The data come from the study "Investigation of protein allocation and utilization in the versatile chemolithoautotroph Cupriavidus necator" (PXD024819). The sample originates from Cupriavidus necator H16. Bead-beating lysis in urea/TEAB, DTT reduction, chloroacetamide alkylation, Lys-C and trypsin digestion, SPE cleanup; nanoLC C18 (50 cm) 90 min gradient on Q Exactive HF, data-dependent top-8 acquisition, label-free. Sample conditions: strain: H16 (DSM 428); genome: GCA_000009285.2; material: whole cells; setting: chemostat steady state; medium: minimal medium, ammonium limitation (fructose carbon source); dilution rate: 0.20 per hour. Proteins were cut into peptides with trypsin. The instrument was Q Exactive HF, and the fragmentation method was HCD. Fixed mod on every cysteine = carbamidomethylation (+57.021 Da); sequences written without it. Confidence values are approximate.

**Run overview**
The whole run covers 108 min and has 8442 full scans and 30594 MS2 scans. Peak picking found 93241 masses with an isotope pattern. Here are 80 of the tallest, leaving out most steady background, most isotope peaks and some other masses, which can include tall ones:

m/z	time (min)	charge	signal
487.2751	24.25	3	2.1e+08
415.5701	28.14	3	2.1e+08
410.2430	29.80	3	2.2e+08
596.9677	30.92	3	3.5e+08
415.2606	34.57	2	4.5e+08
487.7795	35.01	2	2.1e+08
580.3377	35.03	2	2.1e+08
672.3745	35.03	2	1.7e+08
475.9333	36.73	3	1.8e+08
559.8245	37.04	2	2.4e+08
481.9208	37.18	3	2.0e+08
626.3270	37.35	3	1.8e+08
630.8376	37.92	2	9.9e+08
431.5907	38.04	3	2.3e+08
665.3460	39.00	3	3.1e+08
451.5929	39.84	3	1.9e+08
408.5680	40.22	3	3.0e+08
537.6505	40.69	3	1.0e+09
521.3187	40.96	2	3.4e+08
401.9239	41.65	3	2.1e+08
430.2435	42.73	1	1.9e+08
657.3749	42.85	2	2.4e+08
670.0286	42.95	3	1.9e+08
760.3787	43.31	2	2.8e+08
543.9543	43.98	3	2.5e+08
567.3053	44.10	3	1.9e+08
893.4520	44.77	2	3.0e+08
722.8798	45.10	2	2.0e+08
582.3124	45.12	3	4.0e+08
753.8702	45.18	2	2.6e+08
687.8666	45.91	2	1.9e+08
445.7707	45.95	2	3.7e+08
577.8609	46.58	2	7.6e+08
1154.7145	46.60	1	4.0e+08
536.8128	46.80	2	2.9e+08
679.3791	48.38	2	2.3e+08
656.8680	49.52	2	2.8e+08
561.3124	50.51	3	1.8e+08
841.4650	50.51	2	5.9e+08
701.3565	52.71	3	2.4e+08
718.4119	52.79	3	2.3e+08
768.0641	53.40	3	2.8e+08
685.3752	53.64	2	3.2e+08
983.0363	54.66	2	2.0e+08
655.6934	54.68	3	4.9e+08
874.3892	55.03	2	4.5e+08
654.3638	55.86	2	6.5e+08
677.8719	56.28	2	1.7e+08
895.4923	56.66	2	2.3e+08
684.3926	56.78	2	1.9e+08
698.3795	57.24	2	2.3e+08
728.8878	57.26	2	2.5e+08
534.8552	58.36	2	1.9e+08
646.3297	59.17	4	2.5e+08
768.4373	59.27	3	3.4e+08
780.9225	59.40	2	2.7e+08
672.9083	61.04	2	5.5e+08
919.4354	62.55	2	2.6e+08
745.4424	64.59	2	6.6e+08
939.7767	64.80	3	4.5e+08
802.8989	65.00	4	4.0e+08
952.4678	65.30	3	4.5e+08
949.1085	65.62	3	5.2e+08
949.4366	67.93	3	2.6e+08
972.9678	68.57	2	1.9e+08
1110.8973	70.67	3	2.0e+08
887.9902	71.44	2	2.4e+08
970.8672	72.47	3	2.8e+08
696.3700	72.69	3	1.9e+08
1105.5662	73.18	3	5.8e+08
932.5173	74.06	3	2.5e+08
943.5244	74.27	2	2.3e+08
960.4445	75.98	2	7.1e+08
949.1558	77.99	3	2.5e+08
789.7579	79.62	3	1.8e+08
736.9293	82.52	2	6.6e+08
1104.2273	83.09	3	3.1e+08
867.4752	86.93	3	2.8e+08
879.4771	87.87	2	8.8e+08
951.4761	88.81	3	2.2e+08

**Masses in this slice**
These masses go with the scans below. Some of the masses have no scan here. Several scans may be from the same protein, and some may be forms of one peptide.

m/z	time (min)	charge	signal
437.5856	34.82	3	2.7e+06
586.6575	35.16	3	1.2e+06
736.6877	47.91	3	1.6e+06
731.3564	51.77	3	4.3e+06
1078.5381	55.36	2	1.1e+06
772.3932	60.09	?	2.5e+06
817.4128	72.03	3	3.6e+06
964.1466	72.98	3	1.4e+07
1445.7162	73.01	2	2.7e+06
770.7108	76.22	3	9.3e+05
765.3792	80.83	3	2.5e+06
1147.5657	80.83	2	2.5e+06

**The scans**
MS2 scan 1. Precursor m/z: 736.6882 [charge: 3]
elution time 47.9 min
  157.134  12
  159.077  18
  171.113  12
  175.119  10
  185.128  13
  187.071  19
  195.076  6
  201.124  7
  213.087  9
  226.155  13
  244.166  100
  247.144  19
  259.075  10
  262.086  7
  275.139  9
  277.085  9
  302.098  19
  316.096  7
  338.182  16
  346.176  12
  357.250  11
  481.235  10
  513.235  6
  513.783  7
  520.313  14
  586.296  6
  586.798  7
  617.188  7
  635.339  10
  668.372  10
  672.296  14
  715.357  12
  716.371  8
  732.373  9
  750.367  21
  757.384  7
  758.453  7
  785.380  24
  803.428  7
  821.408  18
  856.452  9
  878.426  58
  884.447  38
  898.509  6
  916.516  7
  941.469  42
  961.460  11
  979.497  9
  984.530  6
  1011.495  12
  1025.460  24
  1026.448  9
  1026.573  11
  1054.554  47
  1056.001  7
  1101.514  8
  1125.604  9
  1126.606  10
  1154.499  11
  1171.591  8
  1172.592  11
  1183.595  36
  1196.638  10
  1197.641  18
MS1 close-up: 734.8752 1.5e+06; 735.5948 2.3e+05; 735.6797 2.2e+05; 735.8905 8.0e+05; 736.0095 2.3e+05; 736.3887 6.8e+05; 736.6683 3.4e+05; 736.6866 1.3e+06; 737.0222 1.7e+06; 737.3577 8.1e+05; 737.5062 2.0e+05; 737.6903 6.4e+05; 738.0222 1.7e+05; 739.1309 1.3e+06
Putative peptide: GEDVDRIVGLEM[+15.9949]GADDYLPK (prob. 99%)
Marked peaks:
  157.134  12 = unknown
  159.077  18 = a2
  171.113  12 = int(GL)
  175.119  10 = unknown
  185.128  13 = unknown
  187.071  19 = b2
  195.076  6 = unknown
  201.124  7 = unknown
  213.087  9 = unknown
  226.155  13 = y2-H2O
  244.166  100 = y2
  247.144  19 = unknown
  259.075  10 = int(EM[+15.9949]-H2O)
  262.086  7 = unknown
  275.139  9 = unknown
  277.085  9 = int(EM[+15.9949])
  302.098  19 = b3
  316.096  7 = unknown
  338.182  16 = unknown
  346.176  12 = unknown
  357.250  11 = y3
  481.235  10 = y9-CH4SO++
  513.235  6 = y9++
  513.783  7 = unknown
  520.313  14 = y4
  586.296  6 = unknown
  586.798  7 = unknown
  617.188  7 = unknown
  635.339  10 = y5
  668.372  10 = unknown
  672.296  14 = b6
  715.357  12 = parent-CH4SO+++
  716.371  8 = unknown
  732.373  9 = unknown
  750.367  21 = y6
  757.384  7 = a7
  758.453  7 = unknown
  785.380  24 = b7
  803.428  7 = unknown
  821.408  18 = y7
  856.452  9 = a8
  878.426  58 = y8
  884.447  38 = b8
  898.509  6 = unknown
  916.516  7 = unknown
  941.469  42 = b9
  961.460  11 = y9-CH4SO
  979.497  9 = y18-CH4SO++
  984.530  6 = unknown
  1011.495  12 = y18++
  1025.460  24 = y9
  1026.448  9 = unknown
  1026.573  11 = unknown
  1054.554  47 = b10
  1056.001  7 = unknown
  1101.514  8 = unknown
  1125.604  9 = unknown
  1126.606  10 = unknown
  1154.499  11 = y10
  1171.591  8 = unknown
  1172.592  11 = unknown
  1183.595  36 = b11
  1196.638  10 = unknown
  1197.641  18 = unknown

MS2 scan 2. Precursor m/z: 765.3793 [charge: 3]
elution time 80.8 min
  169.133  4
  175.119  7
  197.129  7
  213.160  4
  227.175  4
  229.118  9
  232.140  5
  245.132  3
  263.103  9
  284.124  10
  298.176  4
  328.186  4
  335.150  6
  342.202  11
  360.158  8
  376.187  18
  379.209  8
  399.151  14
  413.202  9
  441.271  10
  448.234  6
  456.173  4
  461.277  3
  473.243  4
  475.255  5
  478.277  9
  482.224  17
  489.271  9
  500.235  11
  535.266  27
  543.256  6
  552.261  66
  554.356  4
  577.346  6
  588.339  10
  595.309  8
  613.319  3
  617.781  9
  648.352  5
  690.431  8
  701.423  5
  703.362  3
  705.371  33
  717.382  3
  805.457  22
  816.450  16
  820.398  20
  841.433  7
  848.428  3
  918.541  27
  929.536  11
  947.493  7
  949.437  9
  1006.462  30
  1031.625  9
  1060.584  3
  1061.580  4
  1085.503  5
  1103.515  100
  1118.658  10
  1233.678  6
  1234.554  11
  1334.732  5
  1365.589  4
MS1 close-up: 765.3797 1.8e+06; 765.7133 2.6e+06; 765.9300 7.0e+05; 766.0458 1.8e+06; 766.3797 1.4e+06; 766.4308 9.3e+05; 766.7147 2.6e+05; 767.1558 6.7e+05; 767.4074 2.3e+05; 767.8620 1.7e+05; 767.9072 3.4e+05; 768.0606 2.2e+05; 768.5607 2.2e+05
Putative peptide: FDLLVLDLMMPGEDGLSICR (prob. 99%)
Marked peaks:
  169.133  4 = unknown
  175.119  7 = y1
  197.129  7 = unknown
  213.160  4 = int(LV)
  227.175  4 = int(LL)
  229.118  9 = int(DL)
  232.140  5 = unknown
  245.132  3 = int(LM)
  263.103  9 = b2
  284.124  10 = int(PGE)
  298.176  4 = unknown
  328.186  4 = int(VLD)
  335.150  6 = y2
  342.202  11 = int(DLL)
  360.158  8 = int(DLM)
  376.187  18 = b3
  379.209  8 = unknown
  399.151  14 = int(PGED)
  413.202  9 = unknown
  441.271  10 = int(DLLV)
  448.234  6 = y3
  456.173  4 = int(PGEDG)
  461.277  3 = a4
  473.243  4 = int(LDLM)
  475.255  5 = unknown
  478.277  9 = unknown
  482.224  17 = unknown
  489.271  9 = b4
  500.235  11 = unknown
  535.266  27 = y4
  543.256  6 = y10-H2O++
  552.261  66 = y10++
  554.356  4 = unknown
  577.346  6 = unknown
  588.339  10 = b5
  595.309  8 = unknown
  613.319  3 = unknown
  617.781  9 = y11++
  648.352  5 = y5
  690.431  8 = unknown
  701.423  5 = b6
  703.362  3 = unknown
  705.371  33 = y6
  717.382  3 = unknown
  805.457  22 = unknown
  816.450  16 = b7
  820.398  20 = y7
  841.433  7 = unknown
  848.428  3 = unknown
  918.541  27 = unknown
  929.536  11 = b8
  947.493  7 = unknown
  949.437  9 = y8
  1006.462  30 = y9
  1031.625  9 = unknown
  1060.584  3 = b9
  1061.580  4 = b9 iso1
  1085.503  5 = y10-H2O
  1103.515  100 = y10
  1118.658  10 = unknown
  1233.678  6 = unknown
  1234.554  11 = y11
  1334.732  5 = unknown
  1365.589  4 = y12

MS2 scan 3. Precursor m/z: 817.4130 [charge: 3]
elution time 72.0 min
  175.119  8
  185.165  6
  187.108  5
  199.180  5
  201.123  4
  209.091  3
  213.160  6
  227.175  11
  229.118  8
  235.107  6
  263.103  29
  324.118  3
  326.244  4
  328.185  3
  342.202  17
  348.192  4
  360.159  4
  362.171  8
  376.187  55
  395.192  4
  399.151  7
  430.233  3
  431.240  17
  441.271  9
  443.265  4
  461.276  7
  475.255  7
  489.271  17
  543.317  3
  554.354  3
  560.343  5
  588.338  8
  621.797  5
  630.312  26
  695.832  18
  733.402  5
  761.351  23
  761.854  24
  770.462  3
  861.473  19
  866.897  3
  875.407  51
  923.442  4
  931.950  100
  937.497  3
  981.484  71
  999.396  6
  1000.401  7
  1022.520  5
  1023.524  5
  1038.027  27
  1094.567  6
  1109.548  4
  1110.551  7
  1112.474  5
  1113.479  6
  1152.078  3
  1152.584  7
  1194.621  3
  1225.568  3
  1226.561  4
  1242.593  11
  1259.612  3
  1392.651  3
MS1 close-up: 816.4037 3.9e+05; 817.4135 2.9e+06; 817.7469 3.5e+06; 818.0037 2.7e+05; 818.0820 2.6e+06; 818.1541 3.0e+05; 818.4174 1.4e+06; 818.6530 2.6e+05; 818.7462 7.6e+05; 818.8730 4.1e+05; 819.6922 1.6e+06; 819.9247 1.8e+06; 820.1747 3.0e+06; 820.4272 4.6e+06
Compared with scan 2, this peptide measures about 156.10 Da heavier. The peaks in common include scan 2's b2, b3, b4, b5 and y1. Shifted by that mass, divided by the ion's charge: that scan's y6 to 861.473 (y7 here), y10 to 1259.612 (y11 here), y10++ to 630.312 (y11++ here), y11++ to 695.832 (y12++ here).
Putative peptide: FDLLVLDLMMPGEDGLSICRR (prob. 99%)
Marked peaks:
  175.119  8 = y1
  185.165  6 = int(LV-CO)
  187.108  5 = unknown
  199.180  5 = int(LL-CO)
  201.123  4 = int(LS)
  209.091  3 = unknown
  213.160  6 = int(LV)
  227.175  11 = int(LL)
  229.118  8 = int(DL)
  235.107  6 = a2
  263.103  29 = b2
  324.118  3 = unknown
  326.244  4 = int(LLV)
  328.185  3 = int(VLD)
  342.202  17 = int(DLL)
  348.192  4 = a3
  360.159  4 = int(DLM)
  362.171  8 = unknown
  376.187  55 = b3
  395.192  4 = unknown
  399.151  7 = int(PGED)
  430.233  3 = unknown
  431.240  17 = y7++
  441.271  9 = int(DLLV)
  443.265  4 = unknown
  461.276  7 = a4
  475.255  7 = unknown
  489.271  17 = b4
  543.317  3 = unknown
  554.354  3 = unknown
  560.343  5 = a5
  588.338  8 = b5
  621.797  5 = y11-NH3++
  630.312  26 = y11++
  695.832  18 = y12++
  733.402  5 = unknown
  761.351  23 = y13++
  761.854  24 = y13++ iso1
  770.462  3 = unknown
  861.473  19 = y7
  866.897  3 = y15-NH3++
  875.407  51 = y15++
  923.442  4 = y16-NH3++
  931.950  100 = y16++
  937.497  3 = unknown
  981.484  71 = y17++
  999.396  6 = unknown
  1000.401  7 = unknown
  1022.520  5 = unknown
  1023.524  5 = unknown
  1038.027  27 = y18++
  1094.567  6 = y19++
  1109.548  4 = unknown
  1110.551  7 = unknown
  1112.474  5 = unknown
  1113.479  6 = unknown
  1152.078  3 = y20++
  1152.584  7 = y20++ iso1
  1194.621  3 = unknown
  1225.568  3 = unknown
  1226.561  4 = unknown
  1242.593  11 = y11-NH3
  1259.612  3 = y11
  1392.651  3 = unknown

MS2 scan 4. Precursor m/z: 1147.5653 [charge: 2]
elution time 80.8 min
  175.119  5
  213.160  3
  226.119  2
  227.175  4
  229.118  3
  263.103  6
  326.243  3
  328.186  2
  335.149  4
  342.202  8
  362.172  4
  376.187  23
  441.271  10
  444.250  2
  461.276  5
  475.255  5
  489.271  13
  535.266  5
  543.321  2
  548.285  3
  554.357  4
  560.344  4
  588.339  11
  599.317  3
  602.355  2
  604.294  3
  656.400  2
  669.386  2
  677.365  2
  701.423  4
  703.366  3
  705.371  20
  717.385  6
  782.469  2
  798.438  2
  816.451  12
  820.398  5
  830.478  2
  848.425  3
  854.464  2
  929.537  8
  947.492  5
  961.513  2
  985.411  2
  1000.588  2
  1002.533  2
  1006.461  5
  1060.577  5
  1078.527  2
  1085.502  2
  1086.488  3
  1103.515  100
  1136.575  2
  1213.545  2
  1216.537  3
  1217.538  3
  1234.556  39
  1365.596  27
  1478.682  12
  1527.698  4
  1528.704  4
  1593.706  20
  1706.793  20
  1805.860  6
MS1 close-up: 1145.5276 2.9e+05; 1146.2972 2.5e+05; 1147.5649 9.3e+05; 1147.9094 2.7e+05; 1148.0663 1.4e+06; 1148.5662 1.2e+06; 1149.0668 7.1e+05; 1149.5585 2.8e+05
Same neutral mass as scan 2, at another charge and at about the same time. Shared peaks include scan 2's y2, y4, y6, y7, y9, y10, y11 and y12.
Putative peptide: FDLLVLDLMMPGEDGLSICR (prob. 99%)
Marked peaks:
  175.119  5 = y1
  213.160  3 = int(LV)
  226.119  2 = unknown
  227.175  4 = int(LL)
  229.118  3 = int(DL)
  263.103  6 = b2
  326.243  3 = int(LLV)
  328.186  2 = int(VLD)
  335.149  4 = y2
  342.202  8 = int(DLL)
  362.172  4 = unknown
  376.187  23 = b3
  441.271  10 = int(DLLV)
  444.250  2 = unknown
  461.276  5 = a4
  475.255  5 = unknown
  489.271  13 = b4
  535.266  5 = y4
  543.321  2 = unknown
  548.285  3 = unknown
  554.357  4 = unknown
  560.344  4 = a5
  588.339  11 = b5
  599.317  3 = unknown
  602.355  2 = unknown
  604.294  3 = unknown
  656.400  2 = unknown
  669.386  2 = unknown
  677.365  2 = unknown
  701.423  4 = b6
  703.366  3 = unknown
  705.371  20 = y6
  717.385  6 = unknown
  782.469  2 = unknown
  798.438  2 = b7-H2O
  816.451  12 = b7
  820.398  5 = y7
  830.478  2 = unknown
  848.425  3 = unknown
  854.464  2 = unknown
  929.537  8 = b8
  947.492  5 = unknown
  961.513  2 = unknown
  985.411  2 = unknown
  1000.588  2 = unknown
  1002.533  2 = unknown
  1006.461  5 = y9
  1060.577  5 = b9
  1078.527  2 = unknown
  1085.502  2 = y10-H2O
  1086.488  3 = y10-NH3
  1103.515  100 = y10
  1136.575  2 = unknown
  1213.545  2 = unknown
  1216.537  3 = y11-H2O
  1217.538  3 = y11-NH3
  1234.556  39 = y11
  1365.596  27 = y12
  1478.682  12 = y13
  1527.698  4 = unknown
  1528.704  4 = unknown
  1593.706  20 = y14
  1706.793  20 = y15
  1805.860  6 = y16

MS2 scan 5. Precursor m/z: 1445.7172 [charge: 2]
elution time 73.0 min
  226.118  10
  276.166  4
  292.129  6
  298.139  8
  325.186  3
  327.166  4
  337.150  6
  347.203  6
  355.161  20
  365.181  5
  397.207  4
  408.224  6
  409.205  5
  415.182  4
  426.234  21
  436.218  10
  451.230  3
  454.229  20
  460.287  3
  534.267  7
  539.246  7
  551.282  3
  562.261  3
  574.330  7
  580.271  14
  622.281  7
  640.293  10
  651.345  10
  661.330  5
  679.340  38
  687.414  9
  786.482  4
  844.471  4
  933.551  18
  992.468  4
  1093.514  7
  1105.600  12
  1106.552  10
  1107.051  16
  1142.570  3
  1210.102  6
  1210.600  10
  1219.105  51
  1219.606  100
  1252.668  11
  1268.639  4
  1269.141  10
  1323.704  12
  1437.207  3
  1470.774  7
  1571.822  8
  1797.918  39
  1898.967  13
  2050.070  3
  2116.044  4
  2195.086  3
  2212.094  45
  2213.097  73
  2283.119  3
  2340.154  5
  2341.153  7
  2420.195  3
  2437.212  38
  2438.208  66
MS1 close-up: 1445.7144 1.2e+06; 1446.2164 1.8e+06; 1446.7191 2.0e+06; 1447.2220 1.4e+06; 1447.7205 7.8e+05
Putative peptide: GPAEVPGAPSETPETFAFGDFVLNLATR (prob. 99%)
Marked peaks:
  226.118  10 = b3
  276.166  4 = y2
  292.129  6 = unknown
  298.139  8 = int(PAE)
  325.186  3 = int(VPGA)
  327.166  4 = a4
  337.150  6 = b4-H2O
  347.203  6 = y3
  355.161  20 = b4
  365.181  5 = unknown
  397.207  4 = int(PAEV)
  408.224  6 = unknown
  409.205  5 = unknown
  415.182  4 = int(PSET)
  426.234  21 = a5
  436.218  10 = b5-H2O
  451.230  3 = unknown
  454.229  20 = b5
  460.287  3 = y4
  534.267  7 = unknown
  539.246  7 = int(PGAPSE)
  551.282  3 = b6
  562.261  3 = unknown
  574.330  7 = y5
  580.271  14 = unknown
  622.281  7 = unknown
  640.293  10 = unknown
  651.345  10 = a8
  661.330  5 = b8-H2O
  679.340  38 = b8
  687.414  9 = y6
  786.482  4 = y7
  844.471  4 = unknown
  933.551  18 = y8
  992.468  4 = b11
  1093.514  7 = b12
  1105.600  12 = y10
  1106.552  10 = y20++
  1107.051  16 = y20++ iso1
  1142.570  3 = unknown
  1210.102  6 = y23-H2O++
  1210.600  10 = y23-NH3++
  1219.105  51 = y23++
  1219.606  100 = y23++ iso1
  1252.668  11 = y11
  1268.639  4 = y24++
  1269.141  10 = y24++ iso1
  1323.704  12 = y12
  1437.207  3 = parent-NH3++
  1470.774  7 = y13
  1571.822  8 = y14
  1797.918  39 = y16
  1898.967  13 = y17
  2050.070  3 = unknown
  2116.044  4 = unknown
  2195.086  3 = unknown
  2212.094  45 = y20
  2213.097  73 = y20 iso1
  2283.119  3 = y21
  2340.154  5 = y22
  2341.153  7 = y22 iso1
  2420.195  3 = y23-NH3
  2437.212  38 = y23
  2438.208  66 = y23 iso1

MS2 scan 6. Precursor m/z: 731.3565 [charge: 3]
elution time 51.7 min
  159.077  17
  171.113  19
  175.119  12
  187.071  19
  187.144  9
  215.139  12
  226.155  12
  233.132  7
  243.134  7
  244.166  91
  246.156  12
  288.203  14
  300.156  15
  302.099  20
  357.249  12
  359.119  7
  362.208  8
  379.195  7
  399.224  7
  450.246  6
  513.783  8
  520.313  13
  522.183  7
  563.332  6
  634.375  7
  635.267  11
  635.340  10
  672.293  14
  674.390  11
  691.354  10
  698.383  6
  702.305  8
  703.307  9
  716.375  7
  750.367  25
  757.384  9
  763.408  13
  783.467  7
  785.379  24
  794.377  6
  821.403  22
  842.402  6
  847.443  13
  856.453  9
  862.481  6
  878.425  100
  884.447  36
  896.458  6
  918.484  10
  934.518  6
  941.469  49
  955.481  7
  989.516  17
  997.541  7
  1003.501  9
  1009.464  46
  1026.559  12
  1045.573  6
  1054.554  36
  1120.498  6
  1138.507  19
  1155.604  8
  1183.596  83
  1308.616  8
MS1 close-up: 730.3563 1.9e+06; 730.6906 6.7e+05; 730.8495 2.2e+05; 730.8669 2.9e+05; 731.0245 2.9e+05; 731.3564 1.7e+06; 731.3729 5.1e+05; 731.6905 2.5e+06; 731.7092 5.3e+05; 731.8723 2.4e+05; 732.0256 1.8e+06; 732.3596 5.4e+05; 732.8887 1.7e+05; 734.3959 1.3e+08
Against scan 1, this peptide measures about 16.00 Da lighter. The peaks in common include that scan's b11, y2, y3, y4, y5, y6, y7 and y8. Moved by the same mass, divided by the ion's charge: scan 1's y9 to 1009.464, y10 to 1138.507, y18++ to 1003.501.
Putative peptide: GEDVDRIVGLEMGADDYLPK (prob. 99%)
Marked peaks:
  159.077  17 = a2
  171.113  19 = int(GL)
  175.119  12 = unknown
  187.071  19 = b2
  187.144  9 = unknown
  215.139  12 = int(LE-CO)
  226.155  12 = y2-H2O
  233.132  7 = unknown
  243.134  7 = int(LE)
  244.166  91 = y2
  246.156  12 = unknown
  288.203  14 = unknown
  300.156  15 = int(GLE)
  302.099  20 = b3
  357.249  12 = y3
  359.119  7 = int(GADD)
  362.208  8 = unknown
  379.195  7 = unknown
  399.224  7 = int(VGLE)
  450.246  6 = unknown
  513.783  8 = unknown
  520.313  13 = y4
  522.183  7 = unknown
  563.332  6 = unknown
  634.375  7 = unknown
  635.267  11 = unknown
  635.340  10 = y5
  672.293  14 = b6
  674.390  11 = unknown
  691.354  10 = unknown
  698.383  6 = unknown
  702.305  8 = unknown
  703.307  9 = unknown
  716.375  7 = unknown
  750.367  25 = y6
  757.384  9 = a7
  763.408  13 = unknown
  783.467  7 = unknown
  785.379  24 = b7
  794.377  6 = unknown
  821.403  22 = y7
  842.402  6 = unknown
  847.443  13 = unknown
  856.453  9 = a8
  862.481  6 = unknown
  878.425  100 = y8
  884.447  36 = b8
  896.458  6 = y16++
  918.484  10 = unknown
  934.518  6 = unknown
  941.469  49 = b9
  955.481  7 = unknown
  989.516  17 = unknown
  997.541  7 = unknown
  1003.501  9 = y18++
  1009.464  46 = y9
  1026.559  12 = a10
  1045.573  6 = unknown
  1054.554  36 = b10
  1120.498  6 = y10-H2O
  1138.507  19 = y10
  1155.604  8 = a11
  1183.596  83 = b11
  1308.616  8 = y12

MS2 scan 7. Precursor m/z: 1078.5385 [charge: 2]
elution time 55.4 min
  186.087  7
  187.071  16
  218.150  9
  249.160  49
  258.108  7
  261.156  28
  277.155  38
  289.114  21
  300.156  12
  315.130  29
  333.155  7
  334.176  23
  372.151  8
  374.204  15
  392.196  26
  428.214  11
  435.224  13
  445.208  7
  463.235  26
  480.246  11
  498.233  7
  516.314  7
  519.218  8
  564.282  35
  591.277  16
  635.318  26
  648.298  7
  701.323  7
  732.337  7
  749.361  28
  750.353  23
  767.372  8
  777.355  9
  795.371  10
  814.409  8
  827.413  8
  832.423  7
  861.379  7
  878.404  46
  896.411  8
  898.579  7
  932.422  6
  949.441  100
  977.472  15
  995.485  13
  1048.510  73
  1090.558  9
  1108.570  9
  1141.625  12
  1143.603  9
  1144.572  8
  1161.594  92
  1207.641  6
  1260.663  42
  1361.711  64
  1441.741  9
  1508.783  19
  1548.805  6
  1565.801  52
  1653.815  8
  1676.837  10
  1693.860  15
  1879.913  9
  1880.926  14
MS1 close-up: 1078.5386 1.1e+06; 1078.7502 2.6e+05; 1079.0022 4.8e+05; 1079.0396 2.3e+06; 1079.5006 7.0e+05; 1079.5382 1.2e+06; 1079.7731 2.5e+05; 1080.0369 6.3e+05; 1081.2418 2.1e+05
Putative peptide: YLGEQGFTVLVAENATAMNK (prob. 99%)
Marked peaks:
  186.087  7 = int(QG)
  187.071  16 = int(GE)
  218.150  9 = unknown
  249.160  49 = a2
  258.108  7 = int(EQ)
  261.156  28 = y2
  277.155  38 = b2
  289.114  21 = unknown
  300.156  12 = int(LGE)
  315.130  29 = int(GEQ)
  333.155  7 = int(QGF)
  334.176  23 = b3
  372.151  8 = int(GEQG)
  374.204  15 = unknown
  392.196  26 = y3
  428.214  11 = int(LGEQ)
  435.224  13 = unknown
  445.208  7 = b4-H2O
  463.235  26 = y4
  480.246  11 = unknown
  498.233  7 = unknown
  516.314  7 = unknown
  519.218  8 = unknown
  564.282  35 = y5
  591.277  16 = b5
  635.318  26 = y6
  648.298  7 = b6
  701.323  7 = unknown
  732.337  7 = y7-NH3
  749.361  28 = y7
  750.353  23 = unknown
  767.372  8 = a7
  777.355  9 = b7-H2O
  795.371  10 = b7
  814.409  8 = unknown
  827.413  8 = unknown
  832.423  7 = unknown
  861.379  7 = y8-NH3
  878.404  46 = y8
  896.411  8 = b8
  898.579  7 = unknown
  932.422  6 = y9-NH3
  949.441  100 = y9
  977.472  15 = b9-H2O
  995.485  13 = b9
  1048.510  73 = y10
  1090.558  9 = b10-H2O
  1108.570  9 = b10
  1141.625  12 = unknown
  1143.603  9 = unknown
  1144.572  8 = y11-NH3
  1161.594  92 = y11
  1207.641  6 = b11
  1260.663  42 = y12
  1361.711  64 = y13
  1441.741  9 = unknown
  1508.783  19 = y14
  1548.805  6 = unknown
  1565.801  52 = y15
  1653.815  8 = unknown
  1676.837  10 = unknown
  1693.860  15 = unknown
  1879.913  9 = y18
  1880.926  14 = y18 iso1

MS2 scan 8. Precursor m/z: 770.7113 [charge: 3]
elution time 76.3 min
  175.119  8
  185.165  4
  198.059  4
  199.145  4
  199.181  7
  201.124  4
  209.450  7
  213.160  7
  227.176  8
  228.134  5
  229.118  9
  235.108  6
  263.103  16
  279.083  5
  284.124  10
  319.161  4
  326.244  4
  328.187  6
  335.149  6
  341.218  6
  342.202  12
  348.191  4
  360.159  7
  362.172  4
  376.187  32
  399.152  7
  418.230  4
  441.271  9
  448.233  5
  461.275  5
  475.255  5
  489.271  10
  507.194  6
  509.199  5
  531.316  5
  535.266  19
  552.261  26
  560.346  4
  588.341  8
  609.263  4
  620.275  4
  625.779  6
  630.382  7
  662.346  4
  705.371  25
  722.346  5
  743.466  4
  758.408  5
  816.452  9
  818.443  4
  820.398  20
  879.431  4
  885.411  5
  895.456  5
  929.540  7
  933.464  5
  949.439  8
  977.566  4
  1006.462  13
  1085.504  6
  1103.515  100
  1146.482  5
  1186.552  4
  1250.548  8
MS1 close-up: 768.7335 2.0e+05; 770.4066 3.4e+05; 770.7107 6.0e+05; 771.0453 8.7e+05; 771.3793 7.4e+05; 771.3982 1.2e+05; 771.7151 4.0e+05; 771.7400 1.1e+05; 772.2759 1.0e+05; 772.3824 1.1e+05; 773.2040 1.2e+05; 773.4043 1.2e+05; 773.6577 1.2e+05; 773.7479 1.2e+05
Relative to scan 2, this peptide measures about 16.00 Da heavier. The peaks in common include that scan's y3, y4, y6, y7, y8, y9, y10 and y10++. Moved by the same mass, divided by the ion's charge: scan 2's y11 to 1250.548, y11++ to 625.779.
Putative peptide: FDLLVLDLMM[+15.9949]PGEDGLSICR (prob. 98%)
Marked peaks:
  175.119  8 = y1
  185.165  4 = int(LV-CO)
  198.059  4 = unknown
  199.145  4 = unknown
  199.181  7 = int(LL-CO)
  201.124  4 = int(LS)
  209.450  7 = unknown
  213.160  7 = int(LV)
  227.176  8 = int(LL)
  228.134  5 = unknown
  229.118  9 = int(DL)
  235.108  6 = a2
  263.103  16 = b2
  279.083  5 = int(MM[+15.9949])
  284.124  10 = int(PGE)
  319.161  4 = unknown
  326.244  4 = int(LLV)
  328.187  6 = int(VLD)
  335.149  6 = y2
  341.218  6 = unknown
  342.202  12 = int(DLL)
  348.191  4 = a3
  360.159  7 = int(DLM)
  362.172  4 = unknown
  376.187  32 = b3
  399.152  7 = int(PGED)
  418.230  4 = unknown
  441.271  9 = int(DLLV)
  448.233  5 = y3
  461.275  5 = a4
  475.255  5 = unknown
  489.271  10 = b4
  507.194  6 = int(DLMM[+15.9949])
  509.199  5 = unknown
  531.316  5 = unknown
  535.266  19 = y4
  552.261  26 = y10++
  560.346  4 = a5
  588.341  8 = b5
  609.263  4 = unknown
  620.275  4 = unknown
  625.779  6 = y11++
  630.382  7 = unknown
  662.346  4 = unknown
  705.371  25 = y6
  722.346  5 = unknown
  743.466  4 = unknown
  758.408  5 = unknown
  816.452  9 = b7
  818.443  4 = unknown
  820.398  20 = y7
  879.431  4 = unknown
  885.411  5 = unknown
  895.456  5 = unknown
  929.540  7 = b8
  933.464  5 = unknown
  949.439  8 = y8
  977.566  4 = unknown
  1006.462  13 = y9
  1085.504  6 = y10-H2O
  1103.515  100 = y10
  1146.482  5 = unknown
  1186.552  4 = y11-CH4SO
  1250.548  8 = y11

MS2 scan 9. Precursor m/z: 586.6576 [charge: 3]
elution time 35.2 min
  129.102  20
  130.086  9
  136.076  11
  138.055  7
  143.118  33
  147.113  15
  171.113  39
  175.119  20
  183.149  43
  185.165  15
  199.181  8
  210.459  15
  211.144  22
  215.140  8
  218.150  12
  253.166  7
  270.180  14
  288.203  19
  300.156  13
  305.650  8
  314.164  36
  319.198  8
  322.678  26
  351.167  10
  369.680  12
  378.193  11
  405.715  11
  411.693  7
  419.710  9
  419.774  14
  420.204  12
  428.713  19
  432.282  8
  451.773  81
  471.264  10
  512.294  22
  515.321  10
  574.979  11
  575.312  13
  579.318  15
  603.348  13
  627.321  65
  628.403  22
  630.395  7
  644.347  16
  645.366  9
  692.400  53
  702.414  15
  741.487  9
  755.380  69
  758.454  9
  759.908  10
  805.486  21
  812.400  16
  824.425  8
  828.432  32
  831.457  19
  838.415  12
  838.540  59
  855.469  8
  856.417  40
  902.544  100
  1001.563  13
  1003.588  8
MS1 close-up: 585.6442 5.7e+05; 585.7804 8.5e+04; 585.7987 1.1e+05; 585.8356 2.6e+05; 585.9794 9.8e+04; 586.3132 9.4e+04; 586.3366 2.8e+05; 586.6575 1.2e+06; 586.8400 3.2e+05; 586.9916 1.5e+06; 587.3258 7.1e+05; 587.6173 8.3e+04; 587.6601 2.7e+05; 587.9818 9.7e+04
Putative peptide: LRGANDQTPIIM[+15.9949]LTAK (prob. 99%)
Marked peaks:
  129.102  20 = y1-H2O
  130.086  9 = y1-NH3
  136.076  11 = unknown
  138.055  7 = unknown
  143.118  33 = unknown
  147.113  15 = y1
  171.113  39 = unknown
  175.119  20 = unknown
  183.149  43 = int(PI-CO)
  185.165  15 = unknown
  199.181  8 = unknown
  210.459  15 = unknown
  211.144  22 = int(PI)
  215.140  8 = int(LT)
  218.150  12 = y2
  253.166  7 = b2-NH3
  270.180  14 = unknown
  288.203  19 = unknown
  300.156  13 = unknown
  305.650  8 = b6-NH3++
  314.164  36 = b6++
  319.198  8 = y3
  322.678  26 = unknown
  351.167  10 = unknown
  369.680  12 = b7-NH3++
  378.193  11 = b7++
  405.715  11 = unknown
  411.693  7 = unknown
  419.710  9 = b8-H2O++
  419.774  14 = y8-CH4SO++
  420.204  12 = b8-NH3++
  428.713  19 = b8++
  432.282  8 = y4
  451.773  81 = y8++
  471.264  10 = int(PIIM[+15.9949])
  512.294  22 = b5
  515.321  10 = y5-CH4SO
  574.979  11 = unknown
  575.312  13 = unknown
  579.318  15 = y5
  603.348  13 = unknown
  627.321  65 = b6
  628.403  22 = y6-CH4SO
  630.395  7 = unknown
  644.347  16 = unknown
  645.366  9 = unknown
  692.400  53 = y6
  702.414  15 = unknown
  741.487  9 = y7-CH4SO
  755.380  69 = b7
  758.454  9 = unknown
  759.908  10 = unknown
  805.486  21 = y7
  812.400  16 = unknown
  824.425  8 = unknown
  828.432  32 = unknown
  831.457  19 = unknown
  838.415  12 = b8-H2O
  838.540  59 = y8-CH4SO
  855.469  8 = unknown
  856.417  40 = unknown
  902.544  100 = y8
  1001.563  13 = unknown
  1003.588  8 = y9

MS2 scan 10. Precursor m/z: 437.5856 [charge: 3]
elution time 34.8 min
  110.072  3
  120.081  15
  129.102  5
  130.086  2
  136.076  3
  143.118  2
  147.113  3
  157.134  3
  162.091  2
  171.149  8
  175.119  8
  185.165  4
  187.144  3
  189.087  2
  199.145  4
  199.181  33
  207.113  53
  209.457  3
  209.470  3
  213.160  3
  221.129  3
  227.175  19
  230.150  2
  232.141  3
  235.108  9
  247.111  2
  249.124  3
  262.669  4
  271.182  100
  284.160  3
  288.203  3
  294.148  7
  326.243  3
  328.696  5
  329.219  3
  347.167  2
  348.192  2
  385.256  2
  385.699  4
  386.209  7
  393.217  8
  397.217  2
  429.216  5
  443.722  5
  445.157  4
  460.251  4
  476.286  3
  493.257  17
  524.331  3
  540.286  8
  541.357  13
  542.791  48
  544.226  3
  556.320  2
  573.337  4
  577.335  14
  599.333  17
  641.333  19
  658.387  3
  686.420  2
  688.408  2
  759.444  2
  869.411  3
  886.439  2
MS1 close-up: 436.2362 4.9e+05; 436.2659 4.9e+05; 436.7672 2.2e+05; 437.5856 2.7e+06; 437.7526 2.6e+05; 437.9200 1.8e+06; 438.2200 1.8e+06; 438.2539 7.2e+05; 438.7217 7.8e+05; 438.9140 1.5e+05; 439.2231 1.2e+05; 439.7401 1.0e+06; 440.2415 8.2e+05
Putative peptide: ILVVDDDPRLR (prob. 99%)
Marked peaks:
  110.072  3 = unknown
  120.081  15 = unknown
  129.102  5 = unknown
  130.086  2 = unknown
  136.076  3 = unknown
  143.118  2 = unknown
  147.113  3 = unknown
  157.134  3 = unknown
  162.091  2 = unknown
  171.149  8 = int(VV-CO)
  175.119  8 = y1
  185.165  4 = int(LV-CO)
  187.144  3 = unknown
  189.087  2 = unknown
  199.145  4 = int(VV)
  199.181  33 = a2
  207.113  53 = unknown
  209.457  3 = unknown
  209.470  3 = unknown
  213.160  3 = int(LV)
  221.129  3 = unknown
  227.175  19 = b2
  230.150  2 = unknown
  232.141  3 = unknown
  235.108  9 = unknown
  247.111  2 = unknown
  249.124  3 = unknown
  262.669  4 = y4-NH3++
  271.182  100 = y4++
  284.160  3 = unknown
  288.203  3 = y2
  294.148  7 = unknown
  326.243  3 = b3
  328.696  5 = y5++
  329.219  3 = unknown
  347.167  2 = unknown
  348.192  2 = unknown
  385.256  2 = unknown
  385.699  4 = unknown
  386.209  7 = y6++
  393.217  8 = unknown
  397.217  2 = unknown
  429.216  5 = unknown
  443.722  5 = y7++
  445.157  4 = int(VDDD)
  460.251  4 = unknown
  476.286  3 = unknown
  493.257  17 = y8++
  524.331  3 = y4-NH3
  540.286  8 = unknown
  541.357  13 = y4
  542.791  48 = y9++
  544.226  3 = unknown
  556.320  2 = unknown
  573.337  4 = unknown
  577.335  14 = unknown
  599.333  17 = y10++
  641.333  19 = unknown
  658.387  3 = unknown
  686.420  2 = unknown
  688.408  2 = unknown
  759.444  2 = unknown
  869.411  3 = y7-NH3
  886.439  2 = y7

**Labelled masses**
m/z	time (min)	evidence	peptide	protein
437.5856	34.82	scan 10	ILVVDDDPRLR	ompR
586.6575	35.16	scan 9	LRGANDQTPIIM[+15.9949]LTAK	ompR
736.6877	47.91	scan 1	GEDVDRIVGLEM[+15.9949]GADDYLPK	ompR
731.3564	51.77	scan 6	GEDVDRIVGLEMGADDYLPK	ompR
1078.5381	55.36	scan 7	YLGEQGFTVLVAENATAMNK	ompR
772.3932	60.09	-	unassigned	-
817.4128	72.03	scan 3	FDLLVLDLMMPGEDGLSICRR	ompR
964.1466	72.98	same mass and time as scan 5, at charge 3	GPAEVPGAPSETPETFAFGDFVLNLATR	ompR
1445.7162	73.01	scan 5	GPAEVPGAPSETPETFAFGDFVLNLATR	ompR
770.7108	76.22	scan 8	FDLLVLDLMM[+15.9949]PGEDGLSICR	ompR
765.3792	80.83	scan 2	FDLLVLDLMMPGEDGLSICR	ompR
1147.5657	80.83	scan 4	FDLLVLDLMMPGEDGLSICR	ompR

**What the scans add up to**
- Scans 1, 2, 3, 4, 5, 6, 7, 8, 9 and 10: 7 peptides of Response regulator, OmpR-family (ompR, Q0KBM3). These scans cover residues 8-18, 24-43, 50-106 and 125-152 of its 240 residues.